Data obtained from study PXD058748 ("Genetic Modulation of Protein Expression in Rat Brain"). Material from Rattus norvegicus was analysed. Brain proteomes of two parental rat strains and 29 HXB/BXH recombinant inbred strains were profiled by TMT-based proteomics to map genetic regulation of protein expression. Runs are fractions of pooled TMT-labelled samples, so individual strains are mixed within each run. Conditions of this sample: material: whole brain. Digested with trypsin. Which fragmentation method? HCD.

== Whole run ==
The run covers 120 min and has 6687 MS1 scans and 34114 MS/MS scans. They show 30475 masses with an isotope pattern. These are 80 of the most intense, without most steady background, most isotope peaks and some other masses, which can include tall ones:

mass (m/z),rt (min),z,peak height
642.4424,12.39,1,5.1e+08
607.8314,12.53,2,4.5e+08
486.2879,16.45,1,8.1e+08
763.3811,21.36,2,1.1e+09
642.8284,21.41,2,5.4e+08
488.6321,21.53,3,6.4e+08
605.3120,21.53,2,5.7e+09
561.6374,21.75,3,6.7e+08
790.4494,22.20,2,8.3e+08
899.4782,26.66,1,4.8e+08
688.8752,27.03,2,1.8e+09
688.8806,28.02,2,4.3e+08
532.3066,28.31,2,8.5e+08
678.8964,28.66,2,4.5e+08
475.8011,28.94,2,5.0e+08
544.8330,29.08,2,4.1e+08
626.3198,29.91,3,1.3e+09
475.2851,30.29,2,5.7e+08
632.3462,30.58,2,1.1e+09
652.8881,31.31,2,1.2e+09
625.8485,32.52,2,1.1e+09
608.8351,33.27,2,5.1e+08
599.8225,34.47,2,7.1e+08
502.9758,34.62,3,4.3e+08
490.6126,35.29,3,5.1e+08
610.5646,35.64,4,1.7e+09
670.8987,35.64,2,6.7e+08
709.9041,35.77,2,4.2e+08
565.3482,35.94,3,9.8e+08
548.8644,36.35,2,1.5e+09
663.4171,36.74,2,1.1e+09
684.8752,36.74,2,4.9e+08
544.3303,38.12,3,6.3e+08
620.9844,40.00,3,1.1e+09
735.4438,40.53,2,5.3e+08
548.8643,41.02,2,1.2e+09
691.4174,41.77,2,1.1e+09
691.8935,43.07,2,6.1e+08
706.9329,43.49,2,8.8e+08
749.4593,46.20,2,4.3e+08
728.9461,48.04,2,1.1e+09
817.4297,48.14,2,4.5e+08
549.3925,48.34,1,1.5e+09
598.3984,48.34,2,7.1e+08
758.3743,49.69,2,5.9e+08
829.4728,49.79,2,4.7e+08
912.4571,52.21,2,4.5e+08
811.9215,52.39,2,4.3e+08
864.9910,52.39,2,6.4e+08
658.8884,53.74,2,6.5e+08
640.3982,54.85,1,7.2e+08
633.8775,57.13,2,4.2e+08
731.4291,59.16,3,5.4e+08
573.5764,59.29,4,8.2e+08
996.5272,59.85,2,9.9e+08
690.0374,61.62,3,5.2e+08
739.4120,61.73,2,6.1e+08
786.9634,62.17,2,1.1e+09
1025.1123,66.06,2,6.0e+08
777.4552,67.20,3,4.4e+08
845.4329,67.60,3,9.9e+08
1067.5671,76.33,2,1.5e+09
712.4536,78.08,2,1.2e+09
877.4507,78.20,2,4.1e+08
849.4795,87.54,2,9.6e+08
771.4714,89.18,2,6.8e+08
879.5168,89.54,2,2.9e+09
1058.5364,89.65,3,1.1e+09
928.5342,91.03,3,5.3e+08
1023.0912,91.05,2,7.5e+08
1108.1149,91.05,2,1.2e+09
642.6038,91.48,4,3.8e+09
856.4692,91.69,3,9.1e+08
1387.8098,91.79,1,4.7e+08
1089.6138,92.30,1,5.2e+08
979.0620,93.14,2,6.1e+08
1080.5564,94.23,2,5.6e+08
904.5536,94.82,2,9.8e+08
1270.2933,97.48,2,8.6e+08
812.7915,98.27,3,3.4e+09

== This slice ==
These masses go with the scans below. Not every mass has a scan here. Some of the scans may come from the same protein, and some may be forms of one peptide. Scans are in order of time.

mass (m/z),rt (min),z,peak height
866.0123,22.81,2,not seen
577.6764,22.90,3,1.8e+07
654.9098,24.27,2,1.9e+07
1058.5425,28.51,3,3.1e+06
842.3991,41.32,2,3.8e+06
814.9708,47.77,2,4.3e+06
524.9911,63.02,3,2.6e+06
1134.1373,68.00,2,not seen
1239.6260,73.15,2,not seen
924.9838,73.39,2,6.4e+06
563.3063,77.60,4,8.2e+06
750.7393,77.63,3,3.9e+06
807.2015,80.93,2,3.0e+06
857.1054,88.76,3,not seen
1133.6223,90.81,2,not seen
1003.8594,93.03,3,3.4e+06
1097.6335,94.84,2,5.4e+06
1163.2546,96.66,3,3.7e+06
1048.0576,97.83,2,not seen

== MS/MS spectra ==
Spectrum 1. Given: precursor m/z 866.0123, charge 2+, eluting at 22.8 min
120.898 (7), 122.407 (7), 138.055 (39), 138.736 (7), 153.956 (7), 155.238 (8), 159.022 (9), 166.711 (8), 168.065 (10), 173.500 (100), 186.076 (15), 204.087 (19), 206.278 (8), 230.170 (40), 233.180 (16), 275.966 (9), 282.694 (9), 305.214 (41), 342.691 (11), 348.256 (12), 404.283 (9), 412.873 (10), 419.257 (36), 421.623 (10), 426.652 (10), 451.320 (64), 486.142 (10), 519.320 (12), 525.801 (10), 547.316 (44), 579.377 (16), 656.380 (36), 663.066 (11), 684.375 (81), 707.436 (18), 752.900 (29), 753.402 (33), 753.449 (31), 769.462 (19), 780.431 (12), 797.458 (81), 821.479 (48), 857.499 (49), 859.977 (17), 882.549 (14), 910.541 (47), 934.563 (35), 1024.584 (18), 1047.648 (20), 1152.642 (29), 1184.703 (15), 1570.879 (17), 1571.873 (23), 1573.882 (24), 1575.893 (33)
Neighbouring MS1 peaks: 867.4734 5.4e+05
Fragment assignments: {"451.320": "y1", "579.377": "y2", "707.436": "y3", "821.479": "y4", "934.563": "y5", "1047.648": "y6", "1184.703": "y7", "419.257": "b1", "547.316": "b2", "684.375": "b3", "797.458": "b4", "910.541": "b5", "1024.584": "b6", "1152.642": "b7", "780.431": "b4-NH3", "519.320": "a2", "656.380": "a3", "769.462": "a4", "882.549": "a5", "857.499": "p-NH3^2+", "305.214": "whole tag"}
Proposed peptide: [TMTpro]-NQHLINQQK[TMTpro] (99%)

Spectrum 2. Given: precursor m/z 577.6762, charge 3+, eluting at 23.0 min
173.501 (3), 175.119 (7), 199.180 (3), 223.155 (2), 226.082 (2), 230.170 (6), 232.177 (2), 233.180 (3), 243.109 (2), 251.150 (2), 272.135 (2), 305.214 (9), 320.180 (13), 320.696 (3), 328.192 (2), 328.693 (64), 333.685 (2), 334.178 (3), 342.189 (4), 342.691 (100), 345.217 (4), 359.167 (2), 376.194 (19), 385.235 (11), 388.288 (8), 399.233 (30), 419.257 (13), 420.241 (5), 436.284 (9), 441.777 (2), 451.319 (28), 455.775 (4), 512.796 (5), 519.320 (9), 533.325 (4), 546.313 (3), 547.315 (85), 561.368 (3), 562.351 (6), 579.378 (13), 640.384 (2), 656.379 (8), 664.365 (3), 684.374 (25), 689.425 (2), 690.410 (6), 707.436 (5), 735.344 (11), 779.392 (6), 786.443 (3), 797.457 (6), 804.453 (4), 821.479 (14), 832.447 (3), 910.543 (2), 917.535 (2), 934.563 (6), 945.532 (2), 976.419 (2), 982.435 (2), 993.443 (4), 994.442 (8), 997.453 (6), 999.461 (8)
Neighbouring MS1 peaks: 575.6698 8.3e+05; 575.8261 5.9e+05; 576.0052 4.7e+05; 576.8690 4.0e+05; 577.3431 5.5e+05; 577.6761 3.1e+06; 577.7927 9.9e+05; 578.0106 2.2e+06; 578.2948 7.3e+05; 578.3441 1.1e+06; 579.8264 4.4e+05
The same neutral mass as scan 1, at another charge and at about the same time. Recurring here: that scan's b3, b4, b5, y1, y2, y3, y4 and y5.
Fragment assignments: {"451.319": "y1", "579.378": "y2", "707.436": "y3", "821.479": "y4", "934.563": "y5", "419.257": "b1", "547.315": "b2", "684.374": "b3", "342.691": "b3^2+", "797.457": "b4", "399.233": "b4^2+", "910.543": "b5", "455.775": "b5^2+", "512.796": "b6^2+", "561.368": "y2-H2O", "562.351": "y2-NH3", "689.425": "y3-H2O", "690.410": "y3-NH3", "804.453": "y4-NH3", "917.535": "y5-NH3", "333.685": "b3-H2O^2+", "334.178": "b3-NH3^2+", "519.320": "a2", "656.379": "a3", "223.155": "internal-HL-CO", "243.109": "internal-NQ", "251.150": "internal-HL", "305.214": "whole tag"}
Proposed peptide: [TMTpro]-NQHLINQQK[TMTpro] (99%)
Probable second peptide in the scan: [TMTpro]-DLMDSNR, 2+, precursor 577.79. Ions: y1 175.119, y3 376.194, b2 533.325, b3 664.365, y6 735.344, b4 779.392

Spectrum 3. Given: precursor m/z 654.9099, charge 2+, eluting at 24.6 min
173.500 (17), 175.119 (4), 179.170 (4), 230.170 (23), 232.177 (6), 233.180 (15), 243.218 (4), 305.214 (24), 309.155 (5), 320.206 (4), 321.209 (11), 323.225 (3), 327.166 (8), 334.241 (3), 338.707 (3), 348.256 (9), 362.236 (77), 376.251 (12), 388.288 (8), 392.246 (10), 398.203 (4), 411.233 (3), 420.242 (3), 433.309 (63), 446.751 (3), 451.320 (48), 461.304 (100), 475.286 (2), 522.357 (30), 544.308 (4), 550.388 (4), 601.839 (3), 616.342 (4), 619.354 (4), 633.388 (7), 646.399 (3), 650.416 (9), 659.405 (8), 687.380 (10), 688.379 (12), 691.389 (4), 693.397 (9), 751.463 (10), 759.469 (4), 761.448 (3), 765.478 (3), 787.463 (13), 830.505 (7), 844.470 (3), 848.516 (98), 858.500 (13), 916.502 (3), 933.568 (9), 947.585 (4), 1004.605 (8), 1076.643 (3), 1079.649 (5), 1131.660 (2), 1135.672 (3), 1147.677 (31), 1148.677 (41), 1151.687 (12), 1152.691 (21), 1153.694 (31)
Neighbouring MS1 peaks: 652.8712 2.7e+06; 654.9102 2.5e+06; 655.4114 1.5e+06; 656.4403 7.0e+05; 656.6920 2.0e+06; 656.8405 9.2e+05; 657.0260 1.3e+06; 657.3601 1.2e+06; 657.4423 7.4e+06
Fragment assignments: {"451.320": "y1", "522.357": "y2", "650.416": "y3", "751.463": "y4", "848.516": "y5", "947.585": "y6", "362.236": "b1", "461.304": "b2", "659.405": "b4", "787.463": "b5", "858.500": "b6", "633.388": "y3-NH3", "830.505": "y5-H2O", "334.241": "a1", "433.309": "a2", "759.469": "a5", "646.399": "p-NH3^2+", "309.155": "internal-PTQ-H2O", "327.166": "internal-PTQ", "398.203": "internal-PTQA", "305.214": "whole tag"}
Proposed peptide: [TMTpro]-GVPTQAK[TMTpro] (99%)

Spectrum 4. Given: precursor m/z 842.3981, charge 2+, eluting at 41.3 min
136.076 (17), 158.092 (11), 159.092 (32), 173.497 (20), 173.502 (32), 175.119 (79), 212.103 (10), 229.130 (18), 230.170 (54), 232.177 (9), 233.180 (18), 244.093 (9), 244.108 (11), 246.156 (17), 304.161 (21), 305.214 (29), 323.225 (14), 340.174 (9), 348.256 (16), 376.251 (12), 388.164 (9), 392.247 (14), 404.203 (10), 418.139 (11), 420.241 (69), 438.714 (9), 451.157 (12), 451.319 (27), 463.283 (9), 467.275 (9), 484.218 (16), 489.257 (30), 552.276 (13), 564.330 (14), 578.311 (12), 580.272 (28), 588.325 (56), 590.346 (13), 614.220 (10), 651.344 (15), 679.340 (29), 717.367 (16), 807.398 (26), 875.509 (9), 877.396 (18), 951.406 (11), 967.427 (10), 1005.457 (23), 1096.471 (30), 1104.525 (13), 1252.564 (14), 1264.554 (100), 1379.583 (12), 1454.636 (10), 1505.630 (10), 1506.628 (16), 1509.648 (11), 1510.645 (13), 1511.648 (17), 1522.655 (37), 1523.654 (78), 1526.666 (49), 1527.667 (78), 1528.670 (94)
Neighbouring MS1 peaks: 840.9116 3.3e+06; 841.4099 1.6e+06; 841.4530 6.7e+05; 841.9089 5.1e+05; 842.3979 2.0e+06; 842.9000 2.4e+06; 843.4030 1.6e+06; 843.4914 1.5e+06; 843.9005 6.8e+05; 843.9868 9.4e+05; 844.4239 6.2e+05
Fragment assignments: {"175.119": "y1", "246.156": "y2", "489.257": "y4", "588.325": "y5", "717.367": "y6", "877.396": "y7", "1005.457": "y8", "1104.525": "y9", "1264.554": "y10", "420.241": "b1", "580.272": "b2", "679.340": "b3", "807.398": "b4", "967.427": "b5", "1096.471": "b6", "1252.564": "b8", "158.092": "y1-NH3", "229.130": "y2-NH3", "392.247": "a1", "552.276": "a2", "651.344": "a3", "244.108": "internal-GW", "388.164": "internal-C[Carbamidomethyl]VQ", "418.139": "internal-QC[Carbamidomethyl]E", "159.092": "imm(W)", "305.214": "whole tag"}
Proposed peptide: [TMTpro]-DC[Carbamidomethyl]VQC[Carbamidomethyl]EVGWAR (99%)

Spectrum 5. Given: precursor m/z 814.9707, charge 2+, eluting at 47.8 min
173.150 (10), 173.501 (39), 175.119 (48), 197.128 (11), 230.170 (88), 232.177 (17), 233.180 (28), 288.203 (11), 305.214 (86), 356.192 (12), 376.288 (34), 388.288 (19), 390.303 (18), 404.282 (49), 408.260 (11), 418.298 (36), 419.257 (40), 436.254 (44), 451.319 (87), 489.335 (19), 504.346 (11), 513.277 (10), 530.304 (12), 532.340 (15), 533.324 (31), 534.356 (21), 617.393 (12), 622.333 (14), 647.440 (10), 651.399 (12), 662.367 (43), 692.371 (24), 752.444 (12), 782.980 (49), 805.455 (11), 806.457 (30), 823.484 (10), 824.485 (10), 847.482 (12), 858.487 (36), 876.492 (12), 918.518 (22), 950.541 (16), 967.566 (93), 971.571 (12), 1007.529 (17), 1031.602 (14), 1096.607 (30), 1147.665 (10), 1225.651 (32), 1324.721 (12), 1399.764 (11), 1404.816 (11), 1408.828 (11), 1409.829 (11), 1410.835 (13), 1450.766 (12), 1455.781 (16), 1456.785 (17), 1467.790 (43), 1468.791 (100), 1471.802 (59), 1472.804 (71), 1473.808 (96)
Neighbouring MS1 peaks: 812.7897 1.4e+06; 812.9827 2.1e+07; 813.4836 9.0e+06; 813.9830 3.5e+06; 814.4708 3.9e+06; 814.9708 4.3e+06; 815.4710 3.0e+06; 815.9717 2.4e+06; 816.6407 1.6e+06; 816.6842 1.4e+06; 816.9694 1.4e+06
Fragment assignments: {"175.119": "y1", "288.203": "y2", "530.304": "y4", "967.566": "y8", "1096.607": "y9", "1225.651": "y10", "404.282": "b1", "533.324": "b2", "662.367": "b3", "858.487": "b5", "971.571": "b6", "513.277": "y4-NH3", "950.541": "y8-NH3", "376.288": "a1", "806.457": "p-NH3^2+", "356.192": "internal-LQN", "305.214": "whole tag"}
Proposed peptide: [TMTpro]-VEEPVLQNQIR (99%)

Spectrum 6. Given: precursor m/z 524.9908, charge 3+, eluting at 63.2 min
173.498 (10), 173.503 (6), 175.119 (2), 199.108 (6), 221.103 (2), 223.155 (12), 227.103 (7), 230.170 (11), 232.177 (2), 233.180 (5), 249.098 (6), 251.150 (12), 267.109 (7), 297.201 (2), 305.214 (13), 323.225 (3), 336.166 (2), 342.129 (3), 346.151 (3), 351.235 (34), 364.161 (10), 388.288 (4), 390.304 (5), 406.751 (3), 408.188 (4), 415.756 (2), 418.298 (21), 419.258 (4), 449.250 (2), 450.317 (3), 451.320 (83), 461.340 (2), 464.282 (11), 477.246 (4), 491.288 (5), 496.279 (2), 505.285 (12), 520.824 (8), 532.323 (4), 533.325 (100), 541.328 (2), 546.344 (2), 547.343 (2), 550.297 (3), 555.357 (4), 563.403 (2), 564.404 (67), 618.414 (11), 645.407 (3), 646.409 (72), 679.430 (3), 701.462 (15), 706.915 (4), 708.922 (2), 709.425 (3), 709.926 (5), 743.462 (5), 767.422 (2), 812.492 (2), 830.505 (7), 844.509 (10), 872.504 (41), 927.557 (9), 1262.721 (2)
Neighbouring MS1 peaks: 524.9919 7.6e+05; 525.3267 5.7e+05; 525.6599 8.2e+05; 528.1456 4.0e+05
Fragment assignments: {"451.320": "y1", "564.404": "y2", "701.462": "y3", "351.235": "y3^2+", "830.505": "y4", "415.756": "y4^2+", "927.557": "y5", "464.282": "y5^2+", "520.824": "y6^2+", "533.325": "b2", "646.409": "b3", "743.462": "b4", "872.504": "b5", "505.285": "b6^2+", "812.492": "y4-H2O", "406.751": "y4-H2O^2+", "496.279": "b6-H2O^2+", "618.414": "a3", "844.509": "a5", "199.108": "internal-PE-CO", "223.155": "internal-HL-CO", "227.103": "internal-PE", "249.098": "internal-EH-H2O", "251.150": "internal-HL", "267.109": "internal-EH", "346.151": "internal-PEH-H2O", "364.161": "internal-PEH", "477.246": "internal-LPEH", "305.214": "whole tag"}
Proposed peptide: [TMTpro]-DLLPEHLK[TMTpro] (95%)

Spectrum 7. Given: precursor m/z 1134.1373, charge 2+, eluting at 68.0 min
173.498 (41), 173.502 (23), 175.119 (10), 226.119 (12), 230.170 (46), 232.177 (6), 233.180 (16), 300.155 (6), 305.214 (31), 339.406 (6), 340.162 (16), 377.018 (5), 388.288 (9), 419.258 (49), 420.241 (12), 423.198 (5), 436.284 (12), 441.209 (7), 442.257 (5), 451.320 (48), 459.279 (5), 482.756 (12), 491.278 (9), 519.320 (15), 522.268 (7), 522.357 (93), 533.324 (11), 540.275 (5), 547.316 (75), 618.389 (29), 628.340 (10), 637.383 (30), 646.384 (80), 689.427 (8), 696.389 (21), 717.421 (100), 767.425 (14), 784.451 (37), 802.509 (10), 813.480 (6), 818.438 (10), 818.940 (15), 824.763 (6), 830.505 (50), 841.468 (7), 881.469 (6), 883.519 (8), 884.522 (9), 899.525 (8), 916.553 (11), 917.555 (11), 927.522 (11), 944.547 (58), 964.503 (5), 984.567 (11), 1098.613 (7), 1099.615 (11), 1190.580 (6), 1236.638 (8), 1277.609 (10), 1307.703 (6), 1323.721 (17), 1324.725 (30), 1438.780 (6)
Fragment assignments: {"451.320": "y1", "522.357": "y2", "637.383": "y3", "784.451": "y4", "883.519": "y5", "984.567": "y6", "1098.613": "y7", "1323.721": "y9", "419.258": "b1", "547.316": "b2", "646.384": "b3", "717.421": "b4", "830.505": "b5", "944.547": "b6", "767.425": "y4-NH3", "813.480": "b5-NH3", "927.522": "b6-NH3", "519.320": "a2", "618.389": "a3", "689.427": "a4", "802.509": "a5", "916.553": "a6", "226.119": "internal-PQ", "340.162": "internal-NPQ", "441.209": "internal-PQNT", "540.275": "internal-PQNTV", "305.214": "whole tag", "917.555": "a6 13C"}
Proposed peptide: [TMTpro]-NQVALNPQNTVFDAK[TMTpro] (99%)

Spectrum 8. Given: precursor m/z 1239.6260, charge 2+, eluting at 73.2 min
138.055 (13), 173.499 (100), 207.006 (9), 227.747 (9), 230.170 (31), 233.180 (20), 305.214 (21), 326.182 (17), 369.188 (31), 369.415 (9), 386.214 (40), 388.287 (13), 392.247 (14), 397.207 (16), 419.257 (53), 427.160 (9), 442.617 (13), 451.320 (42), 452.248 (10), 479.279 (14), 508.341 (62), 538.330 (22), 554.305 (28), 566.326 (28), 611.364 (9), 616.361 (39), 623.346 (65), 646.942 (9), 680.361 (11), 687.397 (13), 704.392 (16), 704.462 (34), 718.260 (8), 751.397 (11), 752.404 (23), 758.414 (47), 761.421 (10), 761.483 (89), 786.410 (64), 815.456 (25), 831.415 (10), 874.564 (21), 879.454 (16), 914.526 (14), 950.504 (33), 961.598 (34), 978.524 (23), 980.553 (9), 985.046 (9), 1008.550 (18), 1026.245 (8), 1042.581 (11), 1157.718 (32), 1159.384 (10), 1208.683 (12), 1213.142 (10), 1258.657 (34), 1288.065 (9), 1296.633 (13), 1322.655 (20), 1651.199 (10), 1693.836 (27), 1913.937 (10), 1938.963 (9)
Fragment assignments: {"386.214": "y4", "554.305": "y6", "752.404": "y8", "950.504": "y10", "1296.633": "y13", "419.257": "b1", "566.326": "b2", "623.346": "b3", "786.410": "b4", "369.188": "y4-NH3", "538.330": "a2", "758.414": "a4", "397.207": "internal-PLGE", "305.214": "whole tag"}
Proposed peptide: [TMTpro]-NFGYPLGEMSQPTPTPAPGGR (90%)

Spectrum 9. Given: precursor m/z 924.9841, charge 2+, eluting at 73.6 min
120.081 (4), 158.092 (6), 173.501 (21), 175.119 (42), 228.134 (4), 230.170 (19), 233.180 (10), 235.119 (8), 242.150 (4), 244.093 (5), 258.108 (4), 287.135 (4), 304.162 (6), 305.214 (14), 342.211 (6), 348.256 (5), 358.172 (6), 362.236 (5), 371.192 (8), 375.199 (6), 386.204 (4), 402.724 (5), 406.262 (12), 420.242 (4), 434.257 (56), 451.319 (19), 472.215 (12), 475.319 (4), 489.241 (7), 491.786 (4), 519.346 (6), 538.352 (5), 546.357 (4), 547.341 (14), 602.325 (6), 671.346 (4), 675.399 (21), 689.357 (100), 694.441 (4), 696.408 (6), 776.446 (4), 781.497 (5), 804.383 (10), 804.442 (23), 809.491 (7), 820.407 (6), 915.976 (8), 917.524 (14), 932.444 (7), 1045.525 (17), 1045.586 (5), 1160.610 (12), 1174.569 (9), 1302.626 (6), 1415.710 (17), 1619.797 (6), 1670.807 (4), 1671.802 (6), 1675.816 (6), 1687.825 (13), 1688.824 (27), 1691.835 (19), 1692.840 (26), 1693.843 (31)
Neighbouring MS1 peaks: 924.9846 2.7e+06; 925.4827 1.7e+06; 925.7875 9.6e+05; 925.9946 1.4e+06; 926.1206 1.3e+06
Fragment assignments: {"175.119": "y1", "304.162": "y2", "375.199": "y3", "489.241": "y4", "602.325": "y5", "689.357": "y6", "804.383": "y7", "932.444": "y8", "1045.525": "y9", "1174.569": "y10", "1302.626": "y11", "1415.710": "y12", "434.257": "b1", "547.341": "b2", "675.399": "b3", "804.442": "b4", "917.524": "b5", "1045.586": "b6", "1160.610": "b7", "158.092": "y1-NH3", "287.135": "y2-NH3", "358.172": "y3-NH3", "472.215": "y4-NH3", "671.346": "y6-H2O", "406.262": "a1", "519.346": "a2", "776.446": "a4", "915.976": "p-H2O^2+", "228.134": "internal-LN", "242.150": "internal-LQ", "244.093": "internal-QD", "258.108": "internal-QE", "371.192": "internal-LQE", "386.204": "internal-SLNA", "305.214": "whole tag"}
Proposed peptide: [TMTpro]-ELQELQDSLNAER (99%)

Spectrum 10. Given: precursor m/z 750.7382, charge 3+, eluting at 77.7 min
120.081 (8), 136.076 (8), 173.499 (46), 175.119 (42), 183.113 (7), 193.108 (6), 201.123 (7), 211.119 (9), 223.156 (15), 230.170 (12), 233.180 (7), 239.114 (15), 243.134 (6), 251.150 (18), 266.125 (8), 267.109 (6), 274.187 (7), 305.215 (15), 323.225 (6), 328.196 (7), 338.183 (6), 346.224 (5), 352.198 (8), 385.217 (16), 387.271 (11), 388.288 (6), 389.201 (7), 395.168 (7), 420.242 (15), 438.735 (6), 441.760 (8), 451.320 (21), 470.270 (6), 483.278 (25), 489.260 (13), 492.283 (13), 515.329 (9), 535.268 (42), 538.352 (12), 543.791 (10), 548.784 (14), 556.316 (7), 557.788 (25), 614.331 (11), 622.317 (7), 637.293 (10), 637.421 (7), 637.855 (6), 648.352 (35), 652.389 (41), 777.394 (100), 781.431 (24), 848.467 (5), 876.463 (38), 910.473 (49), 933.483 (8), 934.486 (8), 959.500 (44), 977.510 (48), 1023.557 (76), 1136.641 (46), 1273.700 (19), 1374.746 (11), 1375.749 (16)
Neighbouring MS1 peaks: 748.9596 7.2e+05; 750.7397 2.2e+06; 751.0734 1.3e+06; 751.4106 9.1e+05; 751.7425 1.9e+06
Fragment assignments: {"175.119": "y1", "274.187": "y2", "387.271": "y3", "515.329": "y4", "652.389": "y5", "781.431": "y6", "910.473": "y7", "1023.557": "y8", "1136.641": "y9", "1273.700": "y10", "1374.746": "y11", "420.242": "b1", "535.268": "b2", "648.352": "b3", "777.394": "b4", "876.463": "b5", "977.510": "b6", "557.788": "b7^2+", "614.331": "b8^2+", "959.500": "b6-H2O", "548.784": "b7-H2O^2+", "848.467": "a5", "183.113": "internal-VT-H2O", "201.123": "internal-VT", "211.119": "internal-TH-CO", "223.156": "internal-HL-CO", "239.114": "internal-TH", "243.134": "internal-LE", "251.150": "internal-HL", "266.125": "internal-HQ", "267.109": "internal-EH", "338.183": "internal-VTH", "352.198": "internal-THL", "395.168": "internal-EHQ", "305.215": "whole tag", "1375.749": "y11 13C"}
Proposed peptide: [TMTpro]-DDLEVTHLIEEHQLVR (99%)

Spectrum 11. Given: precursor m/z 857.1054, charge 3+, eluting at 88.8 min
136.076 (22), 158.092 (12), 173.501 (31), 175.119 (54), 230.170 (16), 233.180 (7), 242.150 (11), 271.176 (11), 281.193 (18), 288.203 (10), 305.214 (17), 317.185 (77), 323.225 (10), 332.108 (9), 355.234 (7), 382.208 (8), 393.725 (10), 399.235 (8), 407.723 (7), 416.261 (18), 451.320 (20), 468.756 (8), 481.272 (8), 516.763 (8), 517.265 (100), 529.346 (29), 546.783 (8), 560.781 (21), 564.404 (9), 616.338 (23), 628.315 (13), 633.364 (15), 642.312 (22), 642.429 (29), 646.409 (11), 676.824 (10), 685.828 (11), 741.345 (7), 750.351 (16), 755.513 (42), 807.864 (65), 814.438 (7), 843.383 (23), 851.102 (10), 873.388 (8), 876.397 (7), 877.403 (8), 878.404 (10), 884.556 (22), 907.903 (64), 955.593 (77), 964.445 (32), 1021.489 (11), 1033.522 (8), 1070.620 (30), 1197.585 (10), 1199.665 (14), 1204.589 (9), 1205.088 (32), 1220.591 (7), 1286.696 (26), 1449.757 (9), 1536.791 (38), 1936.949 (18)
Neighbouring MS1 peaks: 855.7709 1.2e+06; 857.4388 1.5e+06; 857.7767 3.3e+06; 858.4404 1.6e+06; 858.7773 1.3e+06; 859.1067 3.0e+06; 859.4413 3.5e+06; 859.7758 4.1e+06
Fragment assignments: {"175.119": "y1", "288.203": "y2", "416.261": "y3", "529.346": "y4", "642.429": "y5", "755.513": "y6", "884.556": "y7", "955.593": "y8", "1070.620": "y9", "1199.665": "y10", "1286.696": "y11", "1449.757": "y12", "1536.791": "y13", "1936.949": "y17", "633.364": "b3", "317.185": "b3^2+", "1033.522": "b7", "517.265": "b7^2+", "560.781": "b8^2+", "642.312": "b9^2+", "685.828": "b10^2+", "750.351": "b11^2+", "807.864": "b12^2+", "843.383": "b13^2+", "907.903": "b14^2+", "964.445": "b15^2+", "158.092": "y1-NH3", "271.176": "y2-NH3", "399.235": "y3-NH3", "616.338": "b3-NH3", "814.438": "b5-NH3", "407.723": "b5-NH3^2+", "676.824": "b10-H2O^2+", "741.345": "b11-H2O^2+", "851.102": "p-H2O^3+", "242.150": "internal-LQ", "332.108": "internal-SED", "355.234": "internal-LLQ", "136.076": "imm(Y)", "305.214": "whole tag"}
Proposed peptide: [TMTpro]-GRDPTSDSYSEDAELLLQIR (99%)

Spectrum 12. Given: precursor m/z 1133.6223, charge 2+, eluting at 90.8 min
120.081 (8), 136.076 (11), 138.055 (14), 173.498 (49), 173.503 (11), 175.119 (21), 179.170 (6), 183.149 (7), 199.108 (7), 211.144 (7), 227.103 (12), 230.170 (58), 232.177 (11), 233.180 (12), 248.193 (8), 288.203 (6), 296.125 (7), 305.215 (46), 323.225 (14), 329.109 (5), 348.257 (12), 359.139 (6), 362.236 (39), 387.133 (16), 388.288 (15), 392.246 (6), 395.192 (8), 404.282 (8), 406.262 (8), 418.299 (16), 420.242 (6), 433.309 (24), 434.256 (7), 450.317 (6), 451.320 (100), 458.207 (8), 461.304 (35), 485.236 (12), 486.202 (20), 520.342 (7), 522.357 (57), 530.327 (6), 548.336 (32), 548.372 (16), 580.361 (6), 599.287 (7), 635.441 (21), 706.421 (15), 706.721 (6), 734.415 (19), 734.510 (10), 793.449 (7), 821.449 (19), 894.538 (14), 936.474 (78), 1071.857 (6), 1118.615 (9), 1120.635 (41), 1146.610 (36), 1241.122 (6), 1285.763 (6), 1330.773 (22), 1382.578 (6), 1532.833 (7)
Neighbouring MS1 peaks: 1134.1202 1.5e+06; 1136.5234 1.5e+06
Fragment assignments: {"451.320": "y1", "522.357": "y2", "635.441": "y3", "734.510": "y4", "894.538": "y5", "1120.635": "y7", "1330.773": "y9", "1532.833": "y11", "362.236": "b1", "461.304": "b2", "548.336": "b3", "734.415": "b4", "821.449": "b5", "936.474": "b6", "1146.610": "b8", "530.327": "b3-H2O", "433.309": "a2", "520.342": "a3", "706.421": "a4", "793.449": "a5", "1118.615": "a8", "183.149": "internal-PL-CO", "199.108": "internal-PE-CO", "211.144": "internal-PL", "227.103": "internal-PE", "387.133": "internal-PEC[Carbamidomethyl]", "486.202": "internal-WSDP", "599.287": "internal-PEC[Carbamidomethyl]VI", "305.215": "whole tag"}
Proposed peptide: [TMTpro]-GVSWSDPLPEC[Carbamidomethyl]VIAK[TMTpro] (99%)

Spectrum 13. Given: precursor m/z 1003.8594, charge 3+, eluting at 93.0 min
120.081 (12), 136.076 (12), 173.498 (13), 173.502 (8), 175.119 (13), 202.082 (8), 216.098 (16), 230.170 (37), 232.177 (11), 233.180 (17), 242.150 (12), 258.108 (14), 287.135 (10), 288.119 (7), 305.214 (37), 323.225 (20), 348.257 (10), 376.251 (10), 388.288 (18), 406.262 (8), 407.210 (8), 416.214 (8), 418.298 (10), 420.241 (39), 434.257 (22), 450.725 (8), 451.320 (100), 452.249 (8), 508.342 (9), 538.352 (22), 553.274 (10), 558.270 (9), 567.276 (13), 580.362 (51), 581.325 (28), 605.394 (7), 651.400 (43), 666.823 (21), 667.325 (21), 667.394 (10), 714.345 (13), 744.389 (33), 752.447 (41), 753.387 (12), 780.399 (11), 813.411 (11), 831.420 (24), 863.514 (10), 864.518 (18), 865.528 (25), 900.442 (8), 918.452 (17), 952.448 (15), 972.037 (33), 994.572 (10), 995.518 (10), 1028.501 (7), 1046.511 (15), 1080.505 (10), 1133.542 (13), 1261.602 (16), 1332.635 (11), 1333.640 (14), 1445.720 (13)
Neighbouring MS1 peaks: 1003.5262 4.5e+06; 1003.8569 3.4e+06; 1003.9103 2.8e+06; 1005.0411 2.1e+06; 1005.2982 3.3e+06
Fragment assignments: {"451.320": "y1", "580.362": "y2", "651.400": "y3", "752.447": "y4", "865.528": "y5", "994.572": "y6", "434.257": "b1", "581.325": "b2", "744.389": "b3", "831.420": "b4", "918.452": "b5", "1046.511": "b6", "1133.542": "b7", "1261.602": "b8", "1332.635": "b9", "1445.720": "b10", "813.411": "b4-H2O", "900.442": "b5-H2O", "1028.501": "b6-H2O", "406.262": "a1", "202.082": "internal-NS", "216.098": "internal-SQ", "242.150": "internal-LQ", "258.108": "internal-QE", "287.135": "internal-SQA", "120.081": "imm(F)", "136.076": "imm(Y)", "305.214": "whole tag", "1333.640": "b9 13C"}
Proposed peptide: [TMTpro]-EFYSSQSQALQNSLQELTAEK[TMTpro] (99%)

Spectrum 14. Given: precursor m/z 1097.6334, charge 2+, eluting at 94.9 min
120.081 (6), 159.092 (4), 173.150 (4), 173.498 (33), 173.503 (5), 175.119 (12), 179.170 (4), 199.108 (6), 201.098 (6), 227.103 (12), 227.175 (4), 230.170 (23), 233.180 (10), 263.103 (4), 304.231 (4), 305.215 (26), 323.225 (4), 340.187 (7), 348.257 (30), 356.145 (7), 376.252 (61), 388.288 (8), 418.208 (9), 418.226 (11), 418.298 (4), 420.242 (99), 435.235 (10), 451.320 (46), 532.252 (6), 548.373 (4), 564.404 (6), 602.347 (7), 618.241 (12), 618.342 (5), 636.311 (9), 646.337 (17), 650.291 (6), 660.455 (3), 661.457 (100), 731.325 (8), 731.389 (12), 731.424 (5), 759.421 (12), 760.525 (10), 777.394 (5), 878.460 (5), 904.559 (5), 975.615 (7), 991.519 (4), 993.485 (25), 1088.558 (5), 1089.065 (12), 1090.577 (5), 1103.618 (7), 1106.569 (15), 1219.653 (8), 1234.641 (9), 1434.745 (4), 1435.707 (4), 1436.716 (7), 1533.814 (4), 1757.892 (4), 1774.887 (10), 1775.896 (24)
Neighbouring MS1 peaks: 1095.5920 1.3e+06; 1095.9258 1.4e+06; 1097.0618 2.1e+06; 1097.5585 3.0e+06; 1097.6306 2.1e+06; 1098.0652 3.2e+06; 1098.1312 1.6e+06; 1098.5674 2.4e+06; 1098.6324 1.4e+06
Fragment assignments: {"451.320": "y1", "564.404": "y2", "661.457": "y3", "760.525": "y4", "975.615": "y6", "376.252": "b1", "602.347": "b3", "731.389": "b4", "878.460": "b5", "993.485": "b6", "1106.569": "b7", "1219.653": "b8", "1434.745": "b10", "1533.814": "b11", "1088.558": "b7-H2O", "348.257": "a1", "199.108": "internal-PE-CO", "227.103": "internal-PE", "227.175": "internal-LL", "263.103": "internal-FD", "356.145": "internal-PEE", "618.241": "internal-PEEFD", "731.325": "internal-PEEFDL", "120.081": "imm(F)", "305.215": "whole tag"}
Proposed peptide: [TMTpro]-APEEFDLLSQVPLK[TMTpro] (99%)

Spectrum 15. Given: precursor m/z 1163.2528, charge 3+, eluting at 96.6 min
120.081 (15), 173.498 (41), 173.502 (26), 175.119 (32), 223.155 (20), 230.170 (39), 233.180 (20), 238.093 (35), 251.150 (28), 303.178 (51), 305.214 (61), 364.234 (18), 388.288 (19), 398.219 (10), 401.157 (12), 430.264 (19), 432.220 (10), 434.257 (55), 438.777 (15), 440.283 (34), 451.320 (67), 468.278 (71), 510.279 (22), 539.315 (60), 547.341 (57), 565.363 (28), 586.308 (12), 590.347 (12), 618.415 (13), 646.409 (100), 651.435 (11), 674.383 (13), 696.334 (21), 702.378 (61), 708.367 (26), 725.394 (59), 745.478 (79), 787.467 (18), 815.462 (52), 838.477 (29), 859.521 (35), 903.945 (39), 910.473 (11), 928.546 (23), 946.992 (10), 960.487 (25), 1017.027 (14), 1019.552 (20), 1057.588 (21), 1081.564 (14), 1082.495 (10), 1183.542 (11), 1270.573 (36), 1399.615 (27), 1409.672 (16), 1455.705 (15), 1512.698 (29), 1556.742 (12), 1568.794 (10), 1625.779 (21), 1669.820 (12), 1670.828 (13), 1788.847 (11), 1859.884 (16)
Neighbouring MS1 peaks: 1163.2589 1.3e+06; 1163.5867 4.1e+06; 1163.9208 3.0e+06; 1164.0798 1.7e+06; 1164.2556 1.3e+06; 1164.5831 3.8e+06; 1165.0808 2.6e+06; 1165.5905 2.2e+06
Fragment assignments: {"451.320": "y1", "565.363": "y2", "725.394": "y3", "838.477": "y4", "1081.564": "y6", "1455.705": "y10", "1568.794": "y11", "434.257": "b1", "547.341": "b2", "646.409": "b3", "745.478": "b4", "859.521": "b5", "1019.552": "b6", "1409.672": "b9", "1556.742": "b10", "1669.820": "b11", "903.945": "b12^2+", "960.487": "b13^2+", "1017.027": "b14^2+", "708.367": "y3-NH3", "618.415": "a3", "223.155": "internal-IH-CO", "251.150": "internal-IH", "364.234": "internal-IHL", "398.219": "internal-FIH", "120.081": "imm(F)", "305.214": "whole tag", "1670.828": "b11 13C"}
Proposed peptide: [TMTpro]-ELVVNC[Carbamidomethyl]C[Carbamidomethyl]TEFIHLISSEANEIC[Carbamidomethyl]NK[TMTpro] (99%)
Probable second peptide in the scan: [TMTpro]-YAYLLESTMNEYIEQR, 2+, precursor 1164.08. Ions: y1 175.119, y2 303.178, y3 432.220, b2 539.315, b3 702.378, b4 815.462, b5 928.546, b6 1057.588, y8 1082.495, y9 1183.542, y10 1270.573, y11 1399.615, y12 1512.698, y13 1625.779, y14 1788.847, y15 1859.884

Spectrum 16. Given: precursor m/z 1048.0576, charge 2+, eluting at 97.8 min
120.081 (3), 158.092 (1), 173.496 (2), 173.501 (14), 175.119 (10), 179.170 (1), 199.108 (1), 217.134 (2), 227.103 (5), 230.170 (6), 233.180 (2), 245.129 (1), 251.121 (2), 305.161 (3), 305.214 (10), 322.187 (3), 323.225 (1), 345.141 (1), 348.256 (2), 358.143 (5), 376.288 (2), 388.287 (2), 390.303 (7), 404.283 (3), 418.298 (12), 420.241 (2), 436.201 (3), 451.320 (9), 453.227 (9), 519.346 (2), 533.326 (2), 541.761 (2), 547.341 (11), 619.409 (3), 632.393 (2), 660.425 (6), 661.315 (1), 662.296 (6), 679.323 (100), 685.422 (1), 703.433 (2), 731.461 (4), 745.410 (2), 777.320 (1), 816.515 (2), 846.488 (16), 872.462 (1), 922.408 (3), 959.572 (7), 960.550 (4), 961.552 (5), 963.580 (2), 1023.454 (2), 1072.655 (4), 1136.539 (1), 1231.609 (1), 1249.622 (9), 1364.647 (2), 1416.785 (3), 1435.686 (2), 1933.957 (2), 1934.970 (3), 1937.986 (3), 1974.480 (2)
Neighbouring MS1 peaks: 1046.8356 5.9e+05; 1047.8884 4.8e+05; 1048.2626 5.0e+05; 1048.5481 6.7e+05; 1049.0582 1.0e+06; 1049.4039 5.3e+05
Fragment assignments: {"175.119": "y1", "322.187": "y2", "453.227": "y3", "679.323": "y5", "922.408": "y7", "1023.454": "y8", "1136.539": "y9", "1249.622": "y10", "1364.647": "y11", "1435.686": "y12", "418.298": "b1", "547.341": "b2", "660.425": "b3", "731.461": "b4", "846.488": "b5", "959.572": "b6", "1072.655": "b7", "1416.785": "b10", "158.092": "y1-NH3", "305.161": "y2-NH3", "436.201": "y3-NH3", "661.315": "y5-H2O", "662.296": "y5-NH3", "777.320": "y6-NH3", "1231.609": "y10-H2O", "390.303": "a1", "519.346": "a2", "199.108": "internal-PE-CO", "227.103": "internal-PE", "345.141": "internal-TQD", "358.143": "internal-PEM", "120.081": "imm(F)", "305.214": "whole tag"}
Proposed peptide: [TMTpro]-LELADLLTQDPEMFR (99%)

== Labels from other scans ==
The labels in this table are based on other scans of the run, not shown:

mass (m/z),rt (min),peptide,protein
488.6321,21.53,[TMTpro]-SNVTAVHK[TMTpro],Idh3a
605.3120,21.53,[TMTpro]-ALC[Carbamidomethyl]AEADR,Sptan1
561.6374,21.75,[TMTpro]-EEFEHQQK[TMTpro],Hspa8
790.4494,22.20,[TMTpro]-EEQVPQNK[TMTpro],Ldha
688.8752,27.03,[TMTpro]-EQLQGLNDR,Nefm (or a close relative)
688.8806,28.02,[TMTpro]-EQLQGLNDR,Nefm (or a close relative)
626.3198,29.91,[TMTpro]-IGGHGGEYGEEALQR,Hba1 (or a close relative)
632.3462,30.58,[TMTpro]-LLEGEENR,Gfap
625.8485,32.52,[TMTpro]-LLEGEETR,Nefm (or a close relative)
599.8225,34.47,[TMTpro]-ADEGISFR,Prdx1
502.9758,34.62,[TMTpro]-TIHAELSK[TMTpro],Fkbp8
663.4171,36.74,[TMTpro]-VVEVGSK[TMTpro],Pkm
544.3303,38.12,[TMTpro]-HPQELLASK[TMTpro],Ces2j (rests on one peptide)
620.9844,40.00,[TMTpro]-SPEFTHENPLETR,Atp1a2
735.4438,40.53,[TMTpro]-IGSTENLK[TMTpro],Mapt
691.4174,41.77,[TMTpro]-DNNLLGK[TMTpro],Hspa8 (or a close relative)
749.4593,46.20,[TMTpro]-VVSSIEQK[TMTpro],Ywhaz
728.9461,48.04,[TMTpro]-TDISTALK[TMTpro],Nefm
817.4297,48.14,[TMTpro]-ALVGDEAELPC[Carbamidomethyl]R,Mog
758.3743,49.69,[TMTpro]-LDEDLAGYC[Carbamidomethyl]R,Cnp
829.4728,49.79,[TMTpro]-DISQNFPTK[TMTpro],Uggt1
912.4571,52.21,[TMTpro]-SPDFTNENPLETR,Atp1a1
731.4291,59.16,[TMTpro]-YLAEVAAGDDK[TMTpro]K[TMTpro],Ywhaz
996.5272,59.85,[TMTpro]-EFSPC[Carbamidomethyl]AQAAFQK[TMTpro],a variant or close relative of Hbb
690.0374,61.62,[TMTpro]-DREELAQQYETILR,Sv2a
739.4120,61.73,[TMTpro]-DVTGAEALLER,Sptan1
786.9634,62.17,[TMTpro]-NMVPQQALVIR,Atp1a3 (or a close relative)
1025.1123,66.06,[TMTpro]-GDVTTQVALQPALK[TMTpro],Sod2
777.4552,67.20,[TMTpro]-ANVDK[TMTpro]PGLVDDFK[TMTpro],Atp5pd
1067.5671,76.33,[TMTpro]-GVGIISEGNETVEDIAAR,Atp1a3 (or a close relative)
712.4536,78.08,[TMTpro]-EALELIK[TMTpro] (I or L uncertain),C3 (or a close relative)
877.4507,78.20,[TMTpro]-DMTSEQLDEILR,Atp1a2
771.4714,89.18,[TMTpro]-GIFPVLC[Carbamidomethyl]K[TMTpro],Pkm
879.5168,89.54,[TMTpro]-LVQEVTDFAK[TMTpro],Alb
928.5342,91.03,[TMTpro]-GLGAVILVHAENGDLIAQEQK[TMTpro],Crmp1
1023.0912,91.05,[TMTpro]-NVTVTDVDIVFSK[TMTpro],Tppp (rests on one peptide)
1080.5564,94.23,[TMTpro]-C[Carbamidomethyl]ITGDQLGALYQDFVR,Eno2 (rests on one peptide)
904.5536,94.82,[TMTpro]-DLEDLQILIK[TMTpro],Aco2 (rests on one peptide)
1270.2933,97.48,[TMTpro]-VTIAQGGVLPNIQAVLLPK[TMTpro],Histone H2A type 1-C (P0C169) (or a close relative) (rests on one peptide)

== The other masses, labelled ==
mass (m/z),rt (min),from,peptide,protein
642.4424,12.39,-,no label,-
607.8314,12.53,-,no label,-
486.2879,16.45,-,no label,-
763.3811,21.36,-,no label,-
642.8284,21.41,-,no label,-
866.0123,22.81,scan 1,[TMTpro]-NQHLINQQK[TMTpro],Tpr
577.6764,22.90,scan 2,[TMTpro]-NQHLINQQK[TMTpro],Tpr
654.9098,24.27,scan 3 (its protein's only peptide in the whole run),[TMTpro]-GVPTQAK[TMTpro],Tgfb1i1 (rests on one peptide)
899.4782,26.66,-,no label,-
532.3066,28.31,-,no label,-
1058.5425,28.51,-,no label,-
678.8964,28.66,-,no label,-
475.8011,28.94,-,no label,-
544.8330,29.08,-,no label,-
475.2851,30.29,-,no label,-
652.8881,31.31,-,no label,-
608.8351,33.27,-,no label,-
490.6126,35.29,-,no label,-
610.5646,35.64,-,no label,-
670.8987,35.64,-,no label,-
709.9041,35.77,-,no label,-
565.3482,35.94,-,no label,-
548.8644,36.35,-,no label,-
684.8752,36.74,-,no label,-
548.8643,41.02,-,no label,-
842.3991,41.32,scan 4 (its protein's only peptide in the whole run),[TMTpro]-DC[Carbamidomethyl]VQC[Carbamidomethyl]EVGWAR,Creld2 (rests on one peptide)
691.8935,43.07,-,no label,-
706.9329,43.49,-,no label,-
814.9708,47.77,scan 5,[TMTpro]-VEEPVLQNQIR,Agap1
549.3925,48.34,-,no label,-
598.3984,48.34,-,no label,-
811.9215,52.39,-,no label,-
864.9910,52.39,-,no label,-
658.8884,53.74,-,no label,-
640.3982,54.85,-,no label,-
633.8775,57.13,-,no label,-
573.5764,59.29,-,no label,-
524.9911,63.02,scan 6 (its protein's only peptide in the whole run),[TMTpro]-DLLPEHLK[TMTpro],Bhlhe40 (or a close relative) (rests on one peptide)
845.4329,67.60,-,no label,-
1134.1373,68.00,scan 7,[TMTpro]-NQVALNPQNTVFDAK[TMTpro],Hspa1b
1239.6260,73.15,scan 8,[TMTpro]-NFGYPLGEMSQPTPTPAPGGR,Tab1
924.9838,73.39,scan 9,[TMTpro]-ELQELQDSLNAER,Tpr
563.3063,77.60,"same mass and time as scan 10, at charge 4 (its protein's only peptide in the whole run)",[TMTpro]-DDLEVTHLIEEHQLVR,Ro60 (rests on one peptide)
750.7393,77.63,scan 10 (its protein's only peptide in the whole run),[TMTpro]-DDLEVTHLIEEHQLVR,Ro60 (rests on one peptide)
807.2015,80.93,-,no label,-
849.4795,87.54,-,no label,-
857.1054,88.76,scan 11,[TMTpro]-GRDPTSDSYSEDAELLLQIR,Sae1
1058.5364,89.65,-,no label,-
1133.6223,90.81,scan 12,[TMTpro]-GVSWSDPLPEC[Carbamidomethyl]VIAK[TMTpro],C4bpa
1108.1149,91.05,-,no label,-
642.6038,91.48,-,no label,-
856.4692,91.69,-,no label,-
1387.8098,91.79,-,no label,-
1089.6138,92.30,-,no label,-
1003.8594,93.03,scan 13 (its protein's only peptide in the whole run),[TMTpro]-EFYSSQSQALQNSLQELTAEK[TMTpro],Plekhd1 (rests on one peptide)
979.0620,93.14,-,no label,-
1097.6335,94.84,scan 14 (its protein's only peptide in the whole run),[TMTpro]-APEEFDLLSQVPLK[TMTpro],Tmlhe (rests on one peptide)
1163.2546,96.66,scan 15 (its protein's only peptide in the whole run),[TMTpro]-ELVVNC[Carbamidomethyl]C[Carbamidomethyl]TEFIHLISSEANEIC[Carbamidomethyl]NK[TMTpro],Dr1 (rests on one peptide)
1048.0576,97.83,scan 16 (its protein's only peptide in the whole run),[TMTpro]-LELADLLTQDPEMFR,Ube2l6 (rests on one peptide)
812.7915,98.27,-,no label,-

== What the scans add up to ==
- Scans 1, 2 and 9: 2 peptides of Nucleoprotein TPR (Tpr, F1MA98). These scans cover residues 1234-1246 and 1339-1347 of its 2360 residues.